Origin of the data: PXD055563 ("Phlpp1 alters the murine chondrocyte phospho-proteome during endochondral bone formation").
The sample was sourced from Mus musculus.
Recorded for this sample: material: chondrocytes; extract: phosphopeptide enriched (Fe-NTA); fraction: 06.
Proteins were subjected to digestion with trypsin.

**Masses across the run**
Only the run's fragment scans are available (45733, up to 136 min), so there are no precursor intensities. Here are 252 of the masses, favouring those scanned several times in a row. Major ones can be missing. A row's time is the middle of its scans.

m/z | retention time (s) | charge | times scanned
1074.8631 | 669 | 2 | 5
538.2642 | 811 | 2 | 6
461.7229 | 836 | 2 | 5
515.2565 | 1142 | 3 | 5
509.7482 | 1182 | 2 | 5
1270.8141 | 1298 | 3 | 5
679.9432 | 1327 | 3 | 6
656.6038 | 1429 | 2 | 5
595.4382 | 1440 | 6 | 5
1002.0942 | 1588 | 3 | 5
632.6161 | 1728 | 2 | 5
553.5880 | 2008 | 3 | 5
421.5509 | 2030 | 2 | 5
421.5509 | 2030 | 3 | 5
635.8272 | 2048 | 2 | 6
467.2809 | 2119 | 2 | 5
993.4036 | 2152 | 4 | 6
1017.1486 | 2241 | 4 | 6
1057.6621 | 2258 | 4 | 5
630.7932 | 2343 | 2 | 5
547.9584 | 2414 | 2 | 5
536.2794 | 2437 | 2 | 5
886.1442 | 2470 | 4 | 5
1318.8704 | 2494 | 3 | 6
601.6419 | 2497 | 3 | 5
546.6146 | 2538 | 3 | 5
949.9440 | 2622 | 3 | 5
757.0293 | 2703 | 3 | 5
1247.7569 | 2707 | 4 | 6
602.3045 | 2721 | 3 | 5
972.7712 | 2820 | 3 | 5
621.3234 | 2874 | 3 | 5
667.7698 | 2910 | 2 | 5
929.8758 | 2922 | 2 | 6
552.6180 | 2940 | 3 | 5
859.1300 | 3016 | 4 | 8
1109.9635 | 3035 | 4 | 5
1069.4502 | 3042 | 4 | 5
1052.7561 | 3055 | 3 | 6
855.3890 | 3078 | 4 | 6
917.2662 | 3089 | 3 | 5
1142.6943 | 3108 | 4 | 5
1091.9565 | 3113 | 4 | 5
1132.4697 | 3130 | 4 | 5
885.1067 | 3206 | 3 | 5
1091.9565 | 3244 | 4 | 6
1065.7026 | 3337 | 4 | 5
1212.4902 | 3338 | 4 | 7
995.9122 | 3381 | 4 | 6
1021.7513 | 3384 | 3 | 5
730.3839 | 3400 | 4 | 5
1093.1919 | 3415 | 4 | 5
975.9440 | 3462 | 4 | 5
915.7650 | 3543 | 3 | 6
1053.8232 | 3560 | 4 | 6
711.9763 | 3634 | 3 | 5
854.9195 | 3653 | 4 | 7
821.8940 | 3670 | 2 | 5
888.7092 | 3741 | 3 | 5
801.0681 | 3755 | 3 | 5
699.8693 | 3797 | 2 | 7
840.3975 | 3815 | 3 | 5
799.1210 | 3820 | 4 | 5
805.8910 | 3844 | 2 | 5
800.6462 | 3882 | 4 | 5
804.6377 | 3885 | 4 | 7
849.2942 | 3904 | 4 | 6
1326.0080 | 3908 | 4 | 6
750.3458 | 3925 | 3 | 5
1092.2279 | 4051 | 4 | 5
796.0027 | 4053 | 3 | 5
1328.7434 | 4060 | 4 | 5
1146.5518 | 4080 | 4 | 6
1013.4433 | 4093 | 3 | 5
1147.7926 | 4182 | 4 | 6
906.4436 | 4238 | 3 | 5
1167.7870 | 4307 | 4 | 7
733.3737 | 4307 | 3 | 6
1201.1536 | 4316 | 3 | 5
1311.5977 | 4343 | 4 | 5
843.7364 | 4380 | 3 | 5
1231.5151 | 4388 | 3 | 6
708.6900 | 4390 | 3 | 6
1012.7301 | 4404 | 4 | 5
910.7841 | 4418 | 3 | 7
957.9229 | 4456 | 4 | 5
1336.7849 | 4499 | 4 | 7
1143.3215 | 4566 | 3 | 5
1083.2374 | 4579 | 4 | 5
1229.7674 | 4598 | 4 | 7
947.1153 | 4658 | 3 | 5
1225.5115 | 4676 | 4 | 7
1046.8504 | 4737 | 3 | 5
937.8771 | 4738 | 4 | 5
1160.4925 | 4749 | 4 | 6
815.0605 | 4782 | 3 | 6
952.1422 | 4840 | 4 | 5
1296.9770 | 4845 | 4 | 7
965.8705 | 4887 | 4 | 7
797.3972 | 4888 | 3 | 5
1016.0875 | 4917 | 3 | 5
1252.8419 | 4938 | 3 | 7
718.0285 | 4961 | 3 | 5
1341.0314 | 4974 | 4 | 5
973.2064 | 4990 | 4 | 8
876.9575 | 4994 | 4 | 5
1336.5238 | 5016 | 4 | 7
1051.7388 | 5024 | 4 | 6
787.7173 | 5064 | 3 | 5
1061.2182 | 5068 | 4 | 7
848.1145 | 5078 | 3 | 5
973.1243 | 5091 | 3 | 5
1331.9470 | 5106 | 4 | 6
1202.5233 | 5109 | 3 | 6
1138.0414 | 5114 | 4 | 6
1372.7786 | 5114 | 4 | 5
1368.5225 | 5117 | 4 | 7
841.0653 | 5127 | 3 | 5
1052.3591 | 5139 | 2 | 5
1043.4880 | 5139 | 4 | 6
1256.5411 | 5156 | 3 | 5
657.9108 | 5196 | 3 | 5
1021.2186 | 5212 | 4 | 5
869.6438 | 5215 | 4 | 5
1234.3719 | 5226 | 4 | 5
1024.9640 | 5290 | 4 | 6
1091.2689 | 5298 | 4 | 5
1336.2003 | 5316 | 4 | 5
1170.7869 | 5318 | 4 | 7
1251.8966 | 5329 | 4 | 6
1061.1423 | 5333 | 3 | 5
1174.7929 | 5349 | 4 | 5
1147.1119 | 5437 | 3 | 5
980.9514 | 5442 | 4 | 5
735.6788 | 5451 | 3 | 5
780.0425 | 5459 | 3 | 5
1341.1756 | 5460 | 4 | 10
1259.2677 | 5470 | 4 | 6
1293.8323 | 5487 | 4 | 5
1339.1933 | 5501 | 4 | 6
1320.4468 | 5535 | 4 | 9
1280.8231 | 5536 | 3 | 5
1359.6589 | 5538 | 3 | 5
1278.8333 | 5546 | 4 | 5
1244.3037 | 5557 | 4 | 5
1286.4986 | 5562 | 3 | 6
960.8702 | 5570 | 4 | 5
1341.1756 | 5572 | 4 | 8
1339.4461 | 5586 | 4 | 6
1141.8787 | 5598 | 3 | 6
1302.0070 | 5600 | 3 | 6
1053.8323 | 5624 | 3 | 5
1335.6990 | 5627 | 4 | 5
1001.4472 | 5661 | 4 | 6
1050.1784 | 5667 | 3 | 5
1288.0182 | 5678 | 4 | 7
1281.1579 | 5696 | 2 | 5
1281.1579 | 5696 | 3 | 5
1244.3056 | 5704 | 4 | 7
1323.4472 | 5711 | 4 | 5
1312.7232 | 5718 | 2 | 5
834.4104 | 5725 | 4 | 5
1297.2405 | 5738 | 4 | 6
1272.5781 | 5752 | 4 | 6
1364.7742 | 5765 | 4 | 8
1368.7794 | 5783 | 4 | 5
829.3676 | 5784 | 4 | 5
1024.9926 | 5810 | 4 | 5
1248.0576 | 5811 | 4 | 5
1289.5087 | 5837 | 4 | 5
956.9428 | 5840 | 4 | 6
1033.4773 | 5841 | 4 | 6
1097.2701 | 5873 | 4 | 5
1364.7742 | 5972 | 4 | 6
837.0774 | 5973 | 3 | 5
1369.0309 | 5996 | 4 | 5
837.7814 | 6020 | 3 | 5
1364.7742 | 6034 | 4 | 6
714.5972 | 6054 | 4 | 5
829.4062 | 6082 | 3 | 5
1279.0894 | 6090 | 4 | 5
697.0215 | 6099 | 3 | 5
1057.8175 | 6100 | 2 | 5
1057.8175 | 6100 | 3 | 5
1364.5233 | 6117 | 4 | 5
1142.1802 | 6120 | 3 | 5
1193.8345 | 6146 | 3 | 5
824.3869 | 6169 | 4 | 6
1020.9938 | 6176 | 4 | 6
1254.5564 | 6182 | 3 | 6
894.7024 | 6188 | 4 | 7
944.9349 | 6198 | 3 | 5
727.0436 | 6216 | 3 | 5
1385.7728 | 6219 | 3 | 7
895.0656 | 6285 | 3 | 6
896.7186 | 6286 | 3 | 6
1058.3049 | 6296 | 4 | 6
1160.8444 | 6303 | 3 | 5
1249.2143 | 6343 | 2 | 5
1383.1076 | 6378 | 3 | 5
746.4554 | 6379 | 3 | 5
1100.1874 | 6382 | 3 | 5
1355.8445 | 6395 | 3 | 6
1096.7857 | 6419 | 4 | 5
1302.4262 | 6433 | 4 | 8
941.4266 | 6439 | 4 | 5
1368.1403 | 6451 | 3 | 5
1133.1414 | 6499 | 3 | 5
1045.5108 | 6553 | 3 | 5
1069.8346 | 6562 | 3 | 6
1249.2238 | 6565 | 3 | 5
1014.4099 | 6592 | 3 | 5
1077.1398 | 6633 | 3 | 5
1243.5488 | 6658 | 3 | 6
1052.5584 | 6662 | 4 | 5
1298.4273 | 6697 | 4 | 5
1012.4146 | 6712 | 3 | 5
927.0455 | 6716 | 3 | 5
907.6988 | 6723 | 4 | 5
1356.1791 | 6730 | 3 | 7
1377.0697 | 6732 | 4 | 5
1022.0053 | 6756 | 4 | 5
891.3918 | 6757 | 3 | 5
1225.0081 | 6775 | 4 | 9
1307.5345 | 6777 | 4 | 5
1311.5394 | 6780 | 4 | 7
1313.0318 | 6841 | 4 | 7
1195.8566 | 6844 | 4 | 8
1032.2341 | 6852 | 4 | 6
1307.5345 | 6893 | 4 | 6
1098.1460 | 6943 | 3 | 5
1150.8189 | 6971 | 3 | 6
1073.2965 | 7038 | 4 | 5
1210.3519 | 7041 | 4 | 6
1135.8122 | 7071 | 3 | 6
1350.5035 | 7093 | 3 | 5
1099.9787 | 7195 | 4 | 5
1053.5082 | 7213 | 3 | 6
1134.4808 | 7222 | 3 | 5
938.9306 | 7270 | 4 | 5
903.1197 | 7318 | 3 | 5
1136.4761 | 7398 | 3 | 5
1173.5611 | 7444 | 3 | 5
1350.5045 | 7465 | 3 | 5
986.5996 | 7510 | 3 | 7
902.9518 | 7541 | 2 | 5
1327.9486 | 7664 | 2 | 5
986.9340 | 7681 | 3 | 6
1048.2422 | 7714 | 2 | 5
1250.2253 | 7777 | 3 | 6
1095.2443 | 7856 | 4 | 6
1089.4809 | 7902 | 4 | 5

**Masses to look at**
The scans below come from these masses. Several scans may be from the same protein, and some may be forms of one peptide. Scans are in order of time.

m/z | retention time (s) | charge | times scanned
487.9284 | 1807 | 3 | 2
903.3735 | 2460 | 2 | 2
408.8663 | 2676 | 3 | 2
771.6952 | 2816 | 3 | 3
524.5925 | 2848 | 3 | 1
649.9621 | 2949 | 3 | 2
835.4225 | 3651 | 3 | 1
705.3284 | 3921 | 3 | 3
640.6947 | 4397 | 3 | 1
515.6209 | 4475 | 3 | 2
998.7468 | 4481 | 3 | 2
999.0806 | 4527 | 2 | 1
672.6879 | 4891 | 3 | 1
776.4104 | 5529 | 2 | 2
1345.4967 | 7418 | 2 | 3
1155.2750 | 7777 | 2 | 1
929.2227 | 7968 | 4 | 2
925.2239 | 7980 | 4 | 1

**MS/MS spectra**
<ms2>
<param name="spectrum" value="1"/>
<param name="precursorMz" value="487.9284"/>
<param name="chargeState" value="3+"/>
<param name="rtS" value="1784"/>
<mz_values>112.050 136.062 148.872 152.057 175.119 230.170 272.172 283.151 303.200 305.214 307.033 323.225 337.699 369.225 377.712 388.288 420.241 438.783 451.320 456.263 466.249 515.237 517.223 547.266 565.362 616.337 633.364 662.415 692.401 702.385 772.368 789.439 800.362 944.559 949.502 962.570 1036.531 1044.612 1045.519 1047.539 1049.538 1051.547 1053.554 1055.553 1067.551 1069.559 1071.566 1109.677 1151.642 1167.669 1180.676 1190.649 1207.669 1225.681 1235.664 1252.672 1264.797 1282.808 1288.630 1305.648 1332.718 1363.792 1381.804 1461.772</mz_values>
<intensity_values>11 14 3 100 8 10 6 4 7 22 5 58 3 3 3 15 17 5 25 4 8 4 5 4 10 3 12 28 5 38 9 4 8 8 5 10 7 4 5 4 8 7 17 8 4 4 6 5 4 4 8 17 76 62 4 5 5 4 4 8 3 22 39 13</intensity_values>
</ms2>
Putative peptide: (tmtpro)-DGRS(ph)PNK(tmtpro), very strong
Labelled peaks: 305.214 whole tag, 420.241 b(1), 451.320 y(1), 565.362 y(2), 616.337 b(3)-NH3, 633.364 b(3), 662.415 y(3), 702.385 b(4)-H3PO4, 772.368 a(4), 800.362 b(4), 944.559 y(6)-H3PO4, 1461.772 precursor

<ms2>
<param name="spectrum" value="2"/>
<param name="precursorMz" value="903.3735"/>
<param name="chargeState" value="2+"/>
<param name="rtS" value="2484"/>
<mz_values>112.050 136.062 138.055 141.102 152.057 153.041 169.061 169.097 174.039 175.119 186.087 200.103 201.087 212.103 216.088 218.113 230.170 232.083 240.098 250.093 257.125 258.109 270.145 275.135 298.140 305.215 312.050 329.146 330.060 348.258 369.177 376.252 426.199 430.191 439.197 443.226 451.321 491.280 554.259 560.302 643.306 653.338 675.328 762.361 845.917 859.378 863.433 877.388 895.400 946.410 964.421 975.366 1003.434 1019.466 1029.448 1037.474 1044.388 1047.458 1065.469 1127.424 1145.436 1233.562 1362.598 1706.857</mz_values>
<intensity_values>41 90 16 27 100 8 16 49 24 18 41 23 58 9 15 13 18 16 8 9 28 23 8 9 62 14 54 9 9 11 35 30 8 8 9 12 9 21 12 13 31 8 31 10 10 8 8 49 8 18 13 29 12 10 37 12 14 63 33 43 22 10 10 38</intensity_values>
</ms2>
Putative peptide: (tmtpro)-ADS(ph)DSDSTPAEAGQA, strong; alternatively (tmtpro)-ADSDS(ph)DSTPAEAGQA, very weak
The site of the modification is ambiguous.
Labelled peaks for the leading candidate: 200.103 y(2)-H2O, 201.087 y(2)-NH3, 218.113 y(2), 257.125 y(3)-H2O, 258.109 y(3)-NH3, 270.145 int. TPA, 275.135 y(3), 298.140 int. PAE, 305.215 whole tag, 329.146 y(4)-NH3, 348.258 a(1), 369.177 int. PAEA, 376.252 b(1), 426.199 int. PAEAG, 491.280 b(2), 554.259 int. PAEAGQ, 560.302 b(3)-H3PO4, 643.306 y(7), 675.328 b(4)-H3PO4, 762.361 b(5)-H3PO4, 877.388 b(6)-H3PO4, 946.410 y(10), 964.421 b(7)-H3PO4, 975.366 b(6), 1044.388 b(7)-H2O, 1065.469 b(8)-H3PO4, 1145.436 b(8)-H2O, 1233.562 b(10)-H3PO4, 1362.598 b(11)-H3PO4

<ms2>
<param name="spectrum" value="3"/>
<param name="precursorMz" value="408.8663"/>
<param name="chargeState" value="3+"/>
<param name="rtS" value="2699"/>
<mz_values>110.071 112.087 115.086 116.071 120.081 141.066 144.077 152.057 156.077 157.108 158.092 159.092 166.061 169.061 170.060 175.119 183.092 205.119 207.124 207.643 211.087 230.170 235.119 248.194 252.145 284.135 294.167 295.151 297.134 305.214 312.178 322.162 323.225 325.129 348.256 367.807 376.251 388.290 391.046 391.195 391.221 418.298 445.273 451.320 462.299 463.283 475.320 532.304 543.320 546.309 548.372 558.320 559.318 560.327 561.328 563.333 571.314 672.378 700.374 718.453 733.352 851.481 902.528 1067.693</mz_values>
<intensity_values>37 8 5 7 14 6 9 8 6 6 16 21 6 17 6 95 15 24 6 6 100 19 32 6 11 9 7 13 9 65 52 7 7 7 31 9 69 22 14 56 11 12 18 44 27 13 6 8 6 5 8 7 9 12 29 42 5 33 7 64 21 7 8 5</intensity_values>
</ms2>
Putative peptide: (tmtpro)-ASS(ph)WPHR, strong; alternatively (tmtpro)-AS(ph)SWPHR, very weak
The site of the modification is ambiguous.
Labelled peaks for the leading candidate: 110.071 immonium H, 112.087 immonium R-NH3, 157.108 y(1)-H2O, 158.092 y(1)-NH3, 159.092 immonium W, 175.119 y(1), 205.119 y(3)++, 294.167 y(2)-H2O, 295.151 y(2)-NH3, 305.214 whole tag, 312.178 y(2), 348.256 a(1), 376.251 b(1), 391.221 y(3)-H2O, 445.273 b(2)-H2O, 463.283 b(2), 532.304 b(3)-H3PO4

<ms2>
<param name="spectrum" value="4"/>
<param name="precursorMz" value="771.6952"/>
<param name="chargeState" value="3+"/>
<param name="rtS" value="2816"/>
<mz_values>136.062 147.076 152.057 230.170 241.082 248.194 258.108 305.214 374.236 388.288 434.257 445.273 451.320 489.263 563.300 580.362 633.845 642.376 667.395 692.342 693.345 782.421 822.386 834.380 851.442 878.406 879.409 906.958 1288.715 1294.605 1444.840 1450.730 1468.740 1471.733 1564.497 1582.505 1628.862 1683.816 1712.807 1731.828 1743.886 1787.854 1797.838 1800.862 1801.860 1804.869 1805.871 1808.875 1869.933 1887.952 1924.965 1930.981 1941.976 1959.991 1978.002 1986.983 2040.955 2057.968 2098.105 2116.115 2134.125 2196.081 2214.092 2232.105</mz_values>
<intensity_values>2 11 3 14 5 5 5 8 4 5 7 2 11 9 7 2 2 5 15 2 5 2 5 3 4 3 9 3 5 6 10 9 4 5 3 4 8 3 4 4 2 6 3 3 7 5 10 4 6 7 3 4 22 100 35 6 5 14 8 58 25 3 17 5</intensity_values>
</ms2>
Putative peptide: (tmtpro)-S(ph)DSEEK(tmtpro)S(ph)DSEK(tmtpro), strong
Labelled peaks: 305.214 whole tag, 451.320 y(1), 489.263 b(2)-H3PO4, 580.362 y(2), 633.845 b(6)-H3PO4++, 642.376 y(6)-H3PO4++, 667.395 y(3), 782.421 y(4), 834.380 b(5)-H3PO4, 851.442 y(5)-H3PO4, 1628.862 y(9)-H3PO4, 1743.886 y(10)-H3PO4

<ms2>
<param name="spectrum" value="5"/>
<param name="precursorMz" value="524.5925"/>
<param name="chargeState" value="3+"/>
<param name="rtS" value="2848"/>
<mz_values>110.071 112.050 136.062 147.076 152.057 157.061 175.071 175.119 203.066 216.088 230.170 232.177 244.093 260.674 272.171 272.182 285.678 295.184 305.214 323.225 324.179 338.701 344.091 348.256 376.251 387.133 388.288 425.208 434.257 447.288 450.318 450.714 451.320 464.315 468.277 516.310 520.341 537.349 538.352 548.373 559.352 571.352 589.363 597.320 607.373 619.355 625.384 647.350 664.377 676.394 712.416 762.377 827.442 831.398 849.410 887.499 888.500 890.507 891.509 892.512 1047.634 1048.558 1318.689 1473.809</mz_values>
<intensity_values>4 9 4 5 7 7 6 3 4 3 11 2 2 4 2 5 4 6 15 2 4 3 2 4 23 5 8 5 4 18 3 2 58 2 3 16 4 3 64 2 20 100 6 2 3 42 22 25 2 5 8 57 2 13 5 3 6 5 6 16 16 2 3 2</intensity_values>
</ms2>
Putative peptide: (tmtpro)-AAS(ph)MDSSSK(tmtpro), very strong
Labelled peaks: 147.076 int. SS-CO, 157.061 int. SS-H2O, 175.071 int. SS, 203.066 int. DS, 260.674 y(2)-H2O++, 305.214 whole tag, 348.256 a(1), 376.251 b(1), 447.288 b(2), 451.320 y(1), 516.310 b(3)-H3PO4, 520.341 y(2)-H2O, 538.352 y(2), 607.373 y(3)-H2O, 625.384 y(3), 647.350 b(4)-H3PO4, 712.416 y(4), 762.377 b(5)-H3PO4, 827.442 y(5), 849.410 b(6)-H3PO4

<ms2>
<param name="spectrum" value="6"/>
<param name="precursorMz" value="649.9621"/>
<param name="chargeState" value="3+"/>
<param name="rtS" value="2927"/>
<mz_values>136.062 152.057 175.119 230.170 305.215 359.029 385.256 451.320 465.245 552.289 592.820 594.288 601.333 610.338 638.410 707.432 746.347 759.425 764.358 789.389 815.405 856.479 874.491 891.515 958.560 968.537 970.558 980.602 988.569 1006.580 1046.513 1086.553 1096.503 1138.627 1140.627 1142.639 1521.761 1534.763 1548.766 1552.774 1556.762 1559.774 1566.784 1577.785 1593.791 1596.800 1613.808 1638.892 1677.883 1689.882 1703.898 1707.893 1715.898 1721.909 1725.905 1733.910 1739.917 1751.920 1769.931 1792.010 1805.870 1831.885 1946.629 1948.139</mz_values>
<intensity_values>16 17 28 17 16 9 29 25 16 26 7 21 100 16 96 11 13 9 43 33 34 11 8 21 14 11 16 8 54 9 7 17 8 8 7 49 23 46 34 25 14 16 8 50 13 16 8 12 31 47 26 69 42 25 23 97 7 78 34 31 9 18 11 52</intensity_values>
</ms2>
Putative peptide: (tmtpro)-C(cam)ETS(ph)PPSS(ph)PRPLR, strong; alternatively (tmtpro)-C(cam)ET(ph)SPPSS(ph)PRPLR, very weak
The site of the modification is ambiguous.
Labelled peaks for the leading candidate: 175.119 y(1), 305.215 whole tag, 385.256 y(3), 465.245 b(1), 594.288 b(2), 638.410 y(5), 707.432 y(6)-H3PO4, 764.358 b(4)-H3PO4, 891.515 y(8)-H3PO4, 988.569 y(9)-H3PO4, 1086.553 y(9)

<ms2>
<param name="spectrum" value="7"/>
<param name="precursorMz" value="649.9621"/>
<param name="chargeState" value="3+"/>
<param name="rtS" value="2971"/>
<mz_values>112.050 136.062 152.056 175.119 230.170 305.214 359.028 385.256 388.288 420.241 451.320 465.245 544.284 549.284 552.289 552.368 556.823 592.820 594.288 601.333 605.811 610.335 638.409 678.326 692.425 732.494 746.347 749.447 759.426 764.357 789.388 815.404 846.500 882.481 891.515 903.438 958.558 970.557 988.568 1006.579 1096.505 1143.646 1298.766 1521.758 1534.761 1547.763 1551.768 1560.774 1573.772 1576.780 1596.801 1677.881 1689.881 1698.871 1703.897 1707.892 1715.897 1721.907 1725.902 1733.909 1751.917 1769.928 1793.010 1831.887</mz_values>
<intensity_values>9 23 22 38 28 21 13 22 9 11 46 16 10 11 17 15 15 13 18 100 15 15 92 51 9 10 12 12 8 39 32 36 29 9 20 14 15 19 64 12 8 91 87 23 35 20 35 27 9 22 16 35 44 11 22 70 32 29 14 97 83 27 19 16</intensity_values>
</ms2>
The same precursor as scan 6. The peaks in common include scan 6's b(1), b(2), y(1), y(3) and y(5).
Putative peptide: (tmtpro)-C(cam)ETS(ph)PPSS(ph)PRPLR, moderate; alternatively (tmtpro)-C(cam)ET(ph)SPPSS(ph)PRPLR, very weak; alternatively (tmtpro)-C(cam)ETS(ph)PPS(ph)SPRPLR, very weak
The site of the modification is ambiguous.
Labelled peaks for the leading candidate: 175.119 y(1), 305.214 whole tag, 385.256 y(3), 465.245 b(1), 594.288 b(2), 638.409 y(5), 764.357 b(4)-H3PO4, 891.515 y(8)-H3PO4, 988.568 y(9)-H3PO4

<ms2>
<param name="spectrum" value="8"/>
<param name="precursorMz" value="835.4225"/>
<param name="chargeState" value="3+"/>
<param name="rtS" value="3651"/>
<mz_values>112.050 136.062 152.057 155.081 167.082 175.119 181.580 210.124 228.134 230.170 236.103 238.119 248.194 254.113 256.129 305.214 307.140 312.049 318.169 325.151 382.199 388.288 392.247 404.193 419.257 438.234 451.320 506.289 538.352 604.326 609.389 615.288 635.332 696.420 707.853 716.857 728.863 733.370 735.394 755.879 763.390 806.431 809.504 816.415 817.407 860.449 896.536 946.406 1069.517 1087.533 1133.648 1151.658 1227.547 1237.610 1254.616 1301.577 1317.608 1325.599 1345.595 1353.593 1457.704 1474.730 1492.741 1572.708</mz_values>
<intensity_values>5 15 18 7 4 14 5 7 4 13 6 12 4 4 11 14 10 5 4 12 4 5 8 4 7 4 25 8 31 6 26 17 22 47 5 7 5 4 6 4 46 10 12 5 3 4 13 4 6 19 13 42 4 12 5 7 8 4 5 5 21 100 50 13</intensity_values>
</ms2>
Putative peptide: (tmtpro)-NSEQAPSS(ph)PAPGTSLSASK(tmtpro), moderate; alternatively (tmtpro)-NSEQAPS(ph)SPAPGTSLSASK(tmtpro), very weak
The site of the modification is ambiguous.
Labelled peaks for the leading candidate: 238.119 int. APS-H2O, 256.129 int. APS, 305.214 whole tag, 419.257 b(1), 451.320 y(1), 506.289 b(2), 538.352 y(2), 609.389 y(3), 635.332 b(3), 696.420 y(4), 735.394 a(4), 763.390 b(4), 809.504 y(5), 816.415 b(5)-H2O, 817.407 b(5)-NH3, 896.536 y(6), 1087.533 b(8)-H3PO4, 1133.648 y(9)-H2O, 1151.658 y(9), 1325.599 a(10), 1353.593 b(10)

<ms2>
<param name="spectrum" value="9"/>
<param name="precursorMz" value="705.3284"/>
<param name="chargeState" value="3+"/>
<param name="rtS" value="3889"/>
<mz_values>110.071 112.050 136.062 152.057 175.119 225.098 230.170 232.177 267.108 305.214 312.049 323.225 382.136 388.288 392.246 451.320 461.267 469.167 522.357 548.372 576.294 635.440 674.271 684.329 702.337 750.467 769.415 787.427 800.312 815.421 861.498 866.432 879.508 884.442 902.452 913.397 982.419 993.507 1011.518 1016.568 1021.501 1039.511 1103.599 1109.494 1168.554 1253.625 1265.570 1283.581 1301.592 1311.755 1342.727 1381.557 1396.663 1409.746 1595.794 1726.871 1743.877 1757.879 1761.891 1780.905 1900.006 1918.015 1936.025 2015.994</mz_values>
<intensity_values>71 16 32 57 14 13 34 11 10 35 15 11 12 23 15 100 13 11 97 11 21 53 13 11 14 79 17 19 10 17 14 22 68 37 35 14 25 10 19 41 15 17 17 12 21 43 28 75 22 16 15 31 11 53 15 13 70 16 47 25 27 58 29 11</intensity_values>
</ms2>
Putative peptide: (tmtpro)-SS(ph)DGS(ph)LSHEDLAK(tmtpro), very strong
Labelled peaks: 110.071 immonium H, 305.214 whole tag, 382.136 int. HED, 392.246 b(1), 451.320 y(1), 461.267 b(2)-H3PO4, 469.167 int. SHED, 522.357 y(2), 576.294 b(3)-H3PO4, 635.440 y(3), 674.271 b(3), 750.467 y(4), 800.312 b(5)-H3PO4, 861.498 y(5)-H2O, 879.508 y(5), 913.397 b(6)-H3PO4, 1016.568 y(6), 1103.599 y(7), 1342.727 y(10)-H3PO4, 1381.557 b(10)-H3PO4

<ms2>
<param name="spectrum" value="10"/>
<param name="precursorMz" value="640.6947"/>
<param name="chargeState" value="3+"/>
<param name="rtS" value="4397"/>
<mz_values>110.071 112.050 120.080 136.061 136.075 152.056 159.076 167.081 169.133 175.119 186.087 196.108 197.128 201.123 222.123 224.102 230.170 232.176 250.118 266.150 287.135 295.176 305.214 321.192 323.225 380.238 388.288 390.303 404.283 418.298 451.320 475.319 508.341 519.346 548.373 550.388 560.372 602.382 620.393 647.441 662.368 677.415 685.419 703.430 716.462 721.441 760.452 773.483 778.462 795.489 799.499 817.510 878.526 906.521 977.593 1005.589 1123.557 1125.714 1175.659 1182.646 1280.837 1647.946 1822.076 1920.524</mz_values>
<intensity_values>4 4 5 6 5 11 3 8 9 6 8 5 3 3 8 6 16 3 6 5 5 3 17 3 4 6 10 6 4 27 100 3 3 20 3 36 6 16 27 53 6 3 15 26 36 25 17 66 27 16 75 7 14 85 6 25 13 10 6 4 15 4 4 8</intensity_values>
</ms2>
Putative peptide: (tmtpro)-LTTTGQVTS(ph)PVK(tmtpro), very strong
Labelled peaks: 159.076 int. TG, 169.133 int. PV-CO, 186.087 int. GQ, 197.128 int. PV, 201.123 int. VT, 287.135 int. TGQ, 305.214 whole tag, 390.303 a(1), 418.298 b(1), 451.320 y(1), 519.346 b(2), 550.388 y(2), 602.382 b(3)-H2O, 620.393 b(3), 647.441 y(3), 703.430 b(4)-H2O, 716.462 y(4)-H3PO4, 721.441 b(4), 760.452 b(5)-H2O, 778.462 b(5), 817.510 y(5)-H3PO4, 878.526 a(6), 906.521 b(6), 977.593 a(7), 1005.589 b(7), 1175.659 b(9)-H3PO4

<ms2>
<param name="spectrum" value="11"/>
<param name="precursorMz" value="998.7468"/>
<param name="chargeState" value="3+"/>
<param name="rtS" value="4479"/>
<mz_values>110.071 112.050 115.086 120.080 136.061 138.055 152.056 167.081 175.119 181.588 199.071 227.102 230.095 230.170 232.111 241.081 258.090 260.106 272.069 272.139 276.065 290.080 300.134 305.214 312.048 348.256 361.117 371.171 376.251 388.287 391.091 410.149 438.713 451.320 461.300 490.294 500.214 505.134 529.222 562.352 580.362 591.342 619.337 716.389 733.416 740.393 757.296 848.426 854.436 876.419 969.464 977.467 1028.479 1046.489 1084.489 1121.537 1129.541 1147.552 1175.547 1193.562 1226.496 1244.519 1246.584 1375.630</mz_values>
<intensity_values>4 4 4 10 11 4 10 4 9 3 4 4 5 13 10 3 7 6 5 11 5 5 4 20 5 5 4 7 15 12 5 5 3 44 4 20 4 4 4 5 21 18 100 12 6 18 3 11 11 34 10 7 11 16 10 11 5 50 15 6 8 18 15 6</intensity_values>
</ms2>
Putative peptide: (tmtpro)-ANEPC(cam)TS(ph)FAEC(cam)VC(cam)DDNC(cam)EK(tmtpro), strong
Labelled peaks: 120.080 immonium F, 227.102 int. EP, 230.095 int. PC(cam)-CO, 232.111 int. C(cam)V-CO, 258.090 int. PC(cam), 260.106 int. C(cam)V, 272.069 int. EC(cam)-H2O, 276.065 int. C(cam)D, 290.080 int. EC(cam), 305.214 whole tag, 348.256 a(1), 361.117 int. AEC(cam), 376.251 b(1), 391.091 int. C(cam)DD, 451.320 y(1), 490.294 b(2), 505.134 int. C(cam)DDN, 562.352 y(2)-H2O, 580.362 y(2), 591.342 a(3), 619.337 b(3), 716.389 b(4), 740.393 y(3), 848.426 a(5), 854.436 y(4), 876.419 b(5), 969.464 y(5), 977.467 b(6), 1046.489 b(7)-H3PO4, 1084.489 y(6), 1193.562 b(8)-H3PO4, 1244.519 y(7)

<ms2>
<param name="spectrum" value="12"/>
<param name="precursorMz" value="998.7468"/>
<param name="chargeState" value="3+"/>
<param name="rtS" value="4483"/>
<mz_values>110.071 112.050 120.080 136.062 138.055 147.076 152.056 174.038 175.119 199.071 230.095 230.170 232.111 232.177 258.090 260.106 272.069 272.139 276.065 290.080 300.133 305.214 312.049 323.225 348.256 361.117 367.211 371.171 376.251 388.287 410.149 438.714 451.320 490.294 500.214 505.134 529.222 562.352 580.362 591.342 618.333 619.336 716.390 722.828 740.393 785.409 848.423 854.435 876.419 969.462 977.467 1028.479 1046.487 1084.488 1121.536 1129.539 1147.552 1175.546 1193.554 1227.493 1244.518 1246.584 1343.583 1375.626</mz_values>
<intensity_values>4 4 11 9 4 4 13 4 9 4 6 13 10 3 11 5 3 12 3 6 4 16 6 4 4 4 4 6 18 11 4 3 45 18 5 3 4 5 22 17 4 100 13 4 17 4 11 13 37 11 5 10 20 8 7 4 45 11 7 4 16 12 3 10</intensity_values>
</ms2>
The same precursor as scan 11 and at about the same time. Shared peaks include scan 11's b(6), y(1), y(2), y(3), y(4), y(5), y(6) and y(7).
Putative peptide: (tmtpro)-ANEPC(cam)TS(ph)FAEC(cam)VC(cam)DDNC(cam)EK(tmtpro), very strong
Labelled peaks: 120.080 immonium F, 230.095 int. PC(cam)-CO, 232.111 int. C(cam)V-CO, 258.090 int. PC(cam), 260.106 int. C(cam)V, 272.069 int. EC(cam)-H2O, 276.065 int. C(cam)D, 290.080 int. EC(cam), 305.214 whole tag, 348.256 a(1), 361.117 int. AEC(cam), 376.251 b(1), 451.320 y(1), 490.294 b(2), 505.134 int. C(cam)DDN, 562.352 y(2)-H2O, 580.362 y(2), 591.342 a(3), 619.336 b(3), 716.390 b(4), 740.393 y(3), 848.423 a(5), 854.435 y(4), 876.419 b(5), 969.462 y(5), 977.467 b(6), 1046.487 b(7)-H3PO4, 1084.488 y(6), 1193.554 b(8)-H3PO4, 1227.493 y(7)-NH3, 1244.518 y(7), 1343.583 y(8)

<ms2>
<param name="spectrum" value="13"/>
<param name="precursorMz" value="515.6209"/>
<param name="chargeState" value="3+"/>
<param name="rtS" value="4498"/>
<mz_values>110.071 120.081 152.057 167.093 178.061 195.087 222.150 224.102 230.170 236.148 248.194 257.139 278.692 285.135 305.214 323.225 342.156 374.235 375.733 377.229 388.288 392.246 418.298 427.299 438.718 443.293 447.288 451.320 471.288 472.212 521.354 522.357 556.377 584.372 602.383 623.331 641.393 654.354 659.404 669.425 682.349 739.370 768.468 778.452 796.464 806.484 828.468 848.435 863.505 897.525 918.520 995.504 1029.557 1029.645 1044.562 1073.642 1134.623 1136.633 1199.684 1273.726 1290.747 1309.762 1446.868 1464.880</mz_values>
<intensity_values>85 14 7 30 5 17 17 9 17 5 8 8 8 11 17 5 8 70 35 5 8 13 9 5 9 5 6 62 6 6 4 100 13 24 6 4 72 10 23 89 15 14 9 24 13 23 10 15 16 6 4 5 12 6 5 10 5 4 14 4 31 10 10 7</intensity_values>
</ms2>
Putative peptide: (tmtpro)-S(ph)PLGHFAK(tmtpro), very strong
Labelled peaks: 110.071 immonium H, 120.081 immonium F, 167.093 int. GH-CO, 195.087 int. GH, 257.139 int. HF-CO, 285.135 int. HF, 305.214 whole tag, 342.156 int. GHF, 438.718 b(5)++, 451.320 y(1), 471.288 b(2)-H3PO4, 472.212 b(1), 522.357 y(2), 584.372 b(3)-H3PO4, 623.331 int. PLGHFA, 641.393 b(4)-H3PO4, 654.354 a(3), 669.425 y(3), 682.349 b(3), 739.370 b(4), 778.452 b(5)-H3PO4, 806.484 y(4), 863.505 y(5), 1073.642 y(7)

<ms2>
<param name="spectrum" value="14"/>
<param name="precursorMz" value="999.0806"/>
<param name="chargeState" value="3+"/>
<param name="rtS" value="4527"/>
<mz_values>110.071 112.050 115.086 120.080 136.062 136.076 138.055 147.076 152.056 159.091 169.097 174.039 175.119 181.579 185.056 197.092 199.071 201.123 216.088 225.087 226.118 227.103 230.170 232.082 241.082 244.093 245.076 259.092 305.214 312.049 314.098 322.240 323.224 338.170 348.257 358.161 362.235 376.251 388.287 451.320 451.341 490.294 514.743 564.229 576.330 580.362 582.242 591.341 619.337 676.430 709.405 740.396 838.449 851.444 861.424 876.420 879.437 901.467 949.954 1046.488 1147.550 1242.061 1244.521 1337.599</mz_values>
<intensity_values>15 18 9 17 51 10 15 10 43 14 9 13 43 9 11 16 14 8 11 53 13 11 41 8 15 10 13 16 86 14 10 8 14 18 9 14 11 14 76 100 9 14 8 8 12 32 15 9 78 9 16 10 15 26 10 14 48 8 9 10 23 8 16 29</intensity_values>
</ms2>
Putative peptide: (tmtpro)-ANEPC(cam)TS(ph)FAEC(cam)VC(cam)DDNC(cam)EK(tmtpro) picked at isotope +1, weak; alternatively (tmtpro)-ANEPC(cam)T(ph)SFAEC(cam)VC(cam)DDNC(cam)EK(tmtpro) picked at isotope +1, weak
The site of the modification is ambiguous.
Labelled peaks for the leading candidate: 120.080 immonium F, 305.214 whole tag, 348.257 a(1), 376.251 b(1), 451.320 y(1), 490.294 b(2), 580.362 y(2), 591.341 a(3), 619.337 b(3), 740.396 y(3), 876.420 b(5), 1046.488 b(7)-H3PO4, 1244.521 y(7)

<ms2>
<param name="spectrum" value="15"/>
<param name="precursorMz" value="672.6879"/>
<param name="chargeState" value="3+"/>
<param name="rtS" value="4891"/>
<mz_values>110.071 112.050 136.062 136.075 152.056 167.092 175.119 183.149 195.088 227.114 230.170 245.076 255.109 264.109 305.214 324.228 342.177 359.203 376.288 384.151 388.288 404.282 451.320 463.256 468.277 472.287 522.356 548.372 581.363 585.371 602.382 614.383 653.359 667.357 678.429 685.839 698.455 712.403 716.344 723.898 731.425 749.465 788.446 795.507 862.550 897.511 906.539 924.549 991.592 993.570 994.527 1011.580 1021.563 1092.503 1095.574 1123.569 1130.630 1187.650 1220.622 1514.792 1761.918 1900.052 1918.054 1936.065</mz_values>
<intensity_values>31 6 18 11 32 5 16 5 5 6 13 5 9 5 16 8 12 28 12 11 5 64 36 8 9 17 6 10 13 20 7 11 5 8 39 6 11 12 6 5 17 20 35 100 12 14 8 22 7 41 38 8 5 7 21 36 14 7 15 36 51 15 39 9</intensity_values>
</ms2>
Putative peptide: (tmtpro)-VPTEGHS(ph)EPILLPSR, very strong
Labelled peaks: 110.071 immonium H, 167.092 int. GH-CO, 175.119 y(1), 195.088 int. GH, 305.214 whole tag, 324.228 int. PIL, 342.177 y(3)-NH3, 359.203 y(3), 376.288 a(1), 404.282 b(1), 463.256 b(6)++, 472.287 y(4), 585.371 y(5), 602.382 b(3), 667.357 b(10)-H3PO4++, 698.455 y(6), 716.344 b(10)++, 723.898 b(11)-H3PO4++, 731.425 b(4), 788.446 b(5), 795.507 y(7), 906.539 y(8)-H2O, 924.549 y(8), 993.570 y(9)-H3PO4, 994.527 b(7)-H3PO4, 1092.503 b(7), 1123.569 b(8)-H3PO4, 1130.630 y(10)-H3PO4, 1187.650 y(11)-H3PO4, 1220.622 b(9)-H3PO4, 1514.792 y(14)-H3PO4

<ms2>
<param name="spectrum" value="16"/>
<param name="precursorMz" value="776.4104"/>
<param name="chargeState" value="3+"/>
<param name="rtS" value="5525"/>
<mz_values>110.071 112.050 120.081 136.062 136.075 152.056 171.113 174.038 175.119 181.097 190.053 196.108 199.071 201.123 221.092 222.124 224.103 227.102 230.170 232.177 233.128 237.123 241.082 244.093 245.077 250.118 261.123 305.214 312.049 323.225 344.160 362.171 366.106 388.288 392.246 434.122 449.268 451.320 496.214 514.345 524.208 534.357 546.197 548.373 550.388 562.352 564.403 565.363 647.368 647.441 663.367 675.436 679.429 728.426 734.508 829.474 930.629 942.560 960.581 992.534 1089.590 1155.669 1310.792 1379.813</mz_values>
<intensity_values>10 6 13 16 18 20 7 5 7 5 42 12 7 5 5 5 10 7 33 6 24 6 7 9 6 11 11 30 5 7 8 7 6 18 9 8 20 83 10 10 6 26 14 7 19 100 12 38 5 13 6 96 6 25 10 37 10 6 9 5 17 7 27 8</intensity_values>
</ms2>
Putative peptide: (tmtpro)-SGIIPTS(ph)PTPYTYNK(tmtpro), weak; alternatively (tmtpro)-SGIIPTSPT(ph)PYTYNK(tmtpro), weak; alternatively (tmtpro)-SGIIPT(ph)SPTPYTYNK(tmtpro), very weak
The site of the modification is ambiguous.
Labelled peaks for the leading candidate: 136.075 immonium Y, 171.113 int. GI, 233.128 int. PY-CO, 261.123 int. PY, 305.214 whole tag, 344.160 int. TPY-H2O, 362.171 int. TPY, 366.106 int. PTS(ph), 392.246 b(1), 449.268 b(2), 451.320 y(1), 534.357 a(3), 562.352 b(3), 565.363 y(2), 647.441 a(4), 675.436 b(4), 728.426 y(3), 829.474 y(4), 942.560 b(7)-H3PO4, 992.534 y(5), 1089.590 y(6)

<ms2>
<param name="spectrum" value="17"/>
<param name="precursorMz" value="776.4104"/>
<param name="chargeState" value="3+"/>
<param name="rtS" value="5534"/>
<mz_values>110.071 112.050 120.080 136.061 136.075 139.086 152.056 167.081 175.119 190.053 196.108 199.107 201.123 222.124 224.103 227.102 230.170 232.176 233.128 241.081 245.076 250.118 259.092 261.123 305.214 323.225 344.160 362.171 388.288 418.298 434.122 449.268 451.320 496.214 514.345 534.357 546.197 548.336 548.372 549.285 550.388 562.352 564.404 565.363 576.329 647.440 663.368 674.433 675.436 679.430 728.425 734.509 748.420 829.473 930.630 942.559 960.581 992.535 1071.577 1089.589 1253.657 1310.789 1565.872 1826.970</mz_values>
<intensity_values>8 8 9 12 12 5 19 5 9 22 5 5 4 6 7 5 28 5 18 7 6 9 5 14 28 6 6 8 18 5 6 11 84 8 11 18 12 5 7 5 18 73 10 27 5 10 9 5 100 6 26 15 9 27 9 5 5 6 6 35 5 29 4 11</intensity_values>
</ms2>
Putative peptide: (tmtpro)-SGIIPTS(ph)PTPYTYNK(tmtpro), weak; alternatively (tmtpro)-SGIIPTSPT(ph)PYTYNK(tmtpro), very weak; alternatively (tmtpro)-SGIIPT(ph)SPTPYTYNK(tmtpro), very weak
The site of the modification is ambiguous.
Labelled peaks for the leading candidate: 136.075 immonium Y, 199.107 int. PT, 233.128 int. PY-CO, 261.123 int. PY, 305.214 whole tag, 344.160 int. TPY-H2O, 362.171 int. TPY, 449.268 b(2), 451.320 y(1), 534.357 a(3), 548.336 y(2)-NH3, 562.352 b(3), 565.363 y(2), 647.440 a(4), 675.436 b(4), 728.425 y(3), 829.473 y(4), 942.559 b(7)-H3PO4, 992.535 y(5), 1071.577 y(6)-H2O, 1089.589 y(6)

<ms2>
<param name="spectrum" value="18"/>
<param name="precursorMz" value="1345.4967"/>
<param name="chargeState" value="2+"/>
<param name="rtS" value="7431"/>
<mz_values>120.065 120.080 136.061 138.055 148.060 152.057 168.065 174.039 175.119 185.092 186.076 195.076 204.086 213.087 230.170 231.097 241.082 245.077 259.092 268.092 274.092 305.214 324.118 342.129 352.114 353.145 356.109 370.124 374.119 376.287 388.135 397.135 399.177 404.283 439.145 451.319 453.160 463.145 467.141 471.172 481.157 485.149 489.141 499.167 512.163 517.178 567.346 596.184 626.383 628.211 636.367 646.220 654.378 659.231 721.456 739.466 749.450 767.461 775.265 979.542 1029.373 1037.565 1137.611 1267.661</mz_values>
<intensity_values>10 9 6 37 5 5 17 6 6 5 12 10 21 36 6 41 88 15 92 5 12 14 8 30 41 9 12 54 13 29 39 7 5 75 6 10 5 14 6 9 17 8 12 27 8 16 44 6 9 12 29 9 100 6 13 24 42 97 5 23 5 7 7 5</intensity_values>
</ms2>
Putative peptide: not identified

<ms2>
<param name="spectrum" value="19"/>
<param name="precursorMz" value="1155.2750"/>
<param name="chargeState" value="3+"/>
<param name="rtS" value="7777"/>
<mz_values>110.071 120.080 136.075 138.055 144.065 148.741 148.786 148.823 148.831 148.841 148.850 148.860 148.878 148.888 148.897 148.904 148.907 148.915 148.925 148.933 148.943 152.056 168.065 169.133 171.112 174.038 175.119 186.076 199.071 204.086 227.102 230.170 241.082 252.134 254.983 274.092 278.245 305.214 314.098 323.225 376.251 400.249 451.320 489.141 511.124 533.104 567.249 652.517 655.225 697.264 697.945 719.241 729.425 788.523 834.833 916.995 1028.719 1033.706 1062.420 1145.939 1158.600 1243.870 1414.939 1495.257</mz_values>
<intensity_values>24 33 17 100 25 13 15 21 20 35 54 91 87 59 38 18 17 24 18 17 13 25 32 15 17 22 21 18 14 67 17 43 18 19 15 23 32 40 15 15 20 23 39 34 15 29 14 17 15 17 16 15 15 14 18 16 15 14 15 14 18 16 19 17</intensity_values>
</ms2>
Putative peptide: no confident match

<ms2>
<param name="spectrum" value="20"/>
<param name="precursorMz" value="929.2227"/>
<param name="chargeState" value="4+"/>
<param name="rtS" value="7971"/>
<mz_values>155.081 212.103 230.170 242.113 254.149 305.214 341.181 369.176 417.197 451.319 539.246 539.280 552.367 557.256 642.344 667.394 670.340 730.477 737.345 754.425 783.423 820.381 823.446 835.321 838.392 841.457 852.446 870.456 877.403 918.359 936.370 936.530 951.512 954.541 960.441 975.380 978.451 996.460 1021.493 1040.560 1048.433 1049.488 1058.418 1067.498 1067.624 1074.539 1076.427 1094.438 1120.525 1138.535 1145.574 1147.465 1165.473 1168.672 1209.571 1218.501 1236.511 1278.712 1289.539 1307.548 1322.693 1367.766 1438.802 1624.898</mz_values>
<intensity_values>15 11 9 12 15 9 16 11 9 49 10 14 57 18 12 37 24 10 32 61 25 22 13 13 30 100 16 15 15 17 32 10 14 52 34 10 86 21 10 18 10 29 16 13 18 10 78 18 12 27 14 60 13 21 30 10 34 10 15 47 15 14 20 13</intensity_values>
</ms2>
Putative peptide: (tmtpro)-SM(ox)S(ph)ETGTAAAPGVSSELLSVAAQTLLSSDTK(tmtpro), strong; alternatively (tmtpro)-S(ph)M(ox)SETGTAAAPGVSSELLSVAAQTLLSSDTK(tmtpro), very weak
The site of the modification is ambiguous.
Labelled peaks for the leading candidate: 155.081 int. PG, 254.149 int. PGV, 305.214 whole tag, 341.181 int. PGVS, 417.197 int. SSEL, 451.319 y(1), 539.280 b(2), 552.367 y(2), 557.256 int. PGVSSE, 667.394 y(3), 737.345 b(4)-H3PO4, 754.425 y(4), 823.446 y(5)-H2O, 835.321 b(4), 838.392 b(5)-H3PO4, 841.457 y(5), 918.359 b(5)-H2O, 936.370 b(5), 936.530 y(6)-H2O, 954.541 y(6), 975.380 b(6)-H2O, 996.460 b(7)-H3PO4, 1067.498 b(8)-H3PO4, 1067.624 y(7), 1076.427 b(7)-H2O, 1094.438 b(7), 1138.535 b(9)-H3PO4, 1147.465 b(8)-H2O, 1165.473 b(8), 1168.672 y(8), 1209.571 b(10)-H3PO4, 1218.501 b(9)-H2O, 1236.511 b(9), 1278.712 y(9)-H2O, 1289.539 b(10)-H2O, 1307.548 b(10), 1367.766 y(10), 1438.802 y(11), 1624.898 y(13)

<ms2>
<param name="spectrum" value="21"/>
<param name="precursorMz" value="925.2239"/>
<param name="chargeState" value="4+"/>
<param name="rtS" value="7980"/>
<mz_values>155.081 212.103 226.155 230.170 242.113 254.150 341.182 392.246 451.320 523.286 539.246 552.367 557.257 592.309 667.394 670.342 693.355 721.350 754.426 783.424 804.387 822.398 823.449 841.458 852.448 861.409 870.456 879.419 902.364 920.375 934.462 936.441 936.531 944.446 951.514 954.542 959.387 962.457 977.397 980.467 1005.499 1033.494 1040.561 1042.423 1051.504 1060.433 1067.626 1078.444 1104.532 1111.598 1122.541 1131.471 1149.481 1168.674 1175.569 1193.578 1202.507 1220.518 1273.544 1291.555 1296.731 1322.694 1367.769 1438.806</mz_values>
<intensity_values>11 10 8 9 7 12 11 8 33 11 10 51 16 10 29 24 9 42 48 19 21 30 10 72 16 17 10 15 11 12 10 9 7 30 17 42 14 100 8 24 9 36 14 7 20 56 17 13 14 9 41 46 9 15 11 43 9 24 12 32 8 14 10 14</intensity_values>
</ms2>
Against scan 20, this peptide measures about 16.00 Da lighter. The peaks in common include scan 20's y(3), y(4), y(5), y(6), y(7), y(8), y(10) and y(11). Moved by the same mass: that scan's b(2) to 523.286, b(5) to 920.375, b(7) to 1078.444, b(8) to 1149.481, b(9) to 1220.518.
Putative peptide: (tmtpro)-SMS(ph)ETGTAAAPGVSSELLSVAAQTLLSSDTK(tmtpro), very strong
Labelled peaks: 155.081 int. PG, 254.150 int. PGV, 341.182 int. PGVS, 392.246 b(1), 451.320 y(1), 523.286 b(2), 552.367 y(2), 557.257 int. PGVSSE, 592.309 b(3)-H3PO4, 667.394 y(3), 721.350 b(4)-H3PO4, 754.426 y(4), 822.398 b(5)-H3PO4, 823.449 y(5)-H2O, 841.458 y(5), 879.419 b(6)-H3PO4, 902.364 b(5)-H2O, 920.375 b(5), 936.531 y(6)-H2O, 954.542 y(6), 959.387 b(6)-H2O, 977.397 b(6), 980.467 b(7)-H3PO4, 1051.504 b(8)-H3PO4, 1060.433 b(7)-H2O, 1067.626 y(7), 1078.444 b(7), 1122.541 b(9)-H3PO4, 1131.471 b(8)-H2O, 1149.481 b(8), 1168.674 y(8), 1193.578 b(10)-H3PO4, 1202.507 b(9)-H2O, 1220.518 b(9), 1273.544 b(10)-H2O, 1291.555 b(10), 1296.731 y(9), 1367.769 y(10), 1438.806 y(11)

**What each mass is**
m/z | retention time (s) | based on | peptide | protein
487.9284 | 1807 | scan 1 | (tmtpro)-DGRS(ph)PNK(tmtpro) | Cic
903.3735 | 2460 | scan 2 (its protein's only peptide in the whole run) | (tmtpro)-ADS(ph)DSDSTPAEAGQA (site uncertain) | Zhx2 (rests on one peptide)
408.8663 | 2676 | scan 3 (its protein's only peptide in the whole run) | (tmtpro)-ASS(ph)WPHR (site uncertain) | Arhgef5 (rests on one peptide)
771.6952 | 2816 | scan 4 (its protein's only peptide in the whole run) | (tmtpro)-S(ph)DSEEK(tmtpro)S(ph)DSEK(tmtpro) | Sec62 (rests on one peptide)
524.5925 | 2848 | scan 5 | (tmtpro)-AAS(ph)MDSSSK(tmtpro) | Foxo4
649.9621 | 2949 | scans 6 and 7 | (tmtpro)-C(cam)ETS(ph)PPSS(ph)PRPLR (site uncertain) | Ppfia1
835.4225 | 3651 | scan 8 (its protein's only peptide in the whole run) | (tmtpro)-NSEQAPSS(ph)PAPGTSLSASK(tmtpro) (site uncertain) | Lig3 (rests on one peptide)
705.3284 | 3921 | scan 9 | (tmtpro)-SS(ph)DGS(ph)LSHEDLAK(tmtpro) | Ppfia1
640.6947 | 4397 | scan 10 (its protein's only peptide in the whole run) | (tmtpro)-LTTTGQVTS(ph)PVK(tmtpro) | Lig3 (rests on one peptide)
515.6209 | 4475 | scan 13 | (tmtpro)-S(ph)PLGHFAK(tmtpro) | Foxo4
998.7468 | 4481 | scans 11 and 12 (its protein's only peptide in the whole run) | (tmtpro)-ANEPC(cam)TS(ph)FAEC(cam)VC(cam)DDNC(cam)EK(tmtpro) | Ncoa4 (rests on one peptide)
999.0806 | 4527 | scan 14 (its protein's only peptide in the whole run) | (tmtpro)-ANEPC(cam)TS(ph)FAEC(cam)VC(cam)DDNC(cam)EK(tmtpro) picked at isotope +1 (site uncertain) | Ncoa4 (rests on one peptide)
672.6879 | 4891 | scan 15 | (tmtpro)-VPTEGHS(ph)EPILLPSR | Foxo4
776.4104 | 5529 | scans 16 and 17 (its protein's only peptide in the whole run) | (tmtpro)-SGIIPTS(ph)PTPYTYNK(tmtpro) (site uncertain) | Mapkapk5 (rests on one peptide)
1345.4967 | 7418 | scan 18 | unknown | -
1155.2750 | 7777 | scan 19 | unknown | -
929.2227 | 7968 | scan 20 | (tmtpro)-SM(ox)S(ph)ETGTAAAPGVSSELLSVAAQTLLSSDTK(tmtpro) (site uncertain) | Cic
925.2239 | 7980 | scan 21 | (tmtpro)-SMS(ph)ETGTAAAPGVSSELLSVAAQTLLSSDTK(tmtpro) | Cic

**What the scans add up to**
- Scans 1, 20 and 21: 2 peptides of Protein capicua homolog (Cic, Q924A2). These scans cover residues 1095-1101 and 1206-1236 of its 2510 residues.
- Scans 5, 13 and 15: 3 peptides of Forkhead box protein O4 (Foxo4, Q9WVH3). These scans cover residues 58-72, 195-203 and 230-237 of its 505 residues.
- Scans 6, 7 and 9: 2 peptides of Liprin-alpha 1 (Ppfia1, B8QI33). These scans cover residues 238-250 and 772-784 of its 1267 residues.
- Scans 8 and 10: 2 peptides of DNA ligase 3 (Lig3, P97386). These scans cover residues 203-214 and 237-255 of its 1015 residues.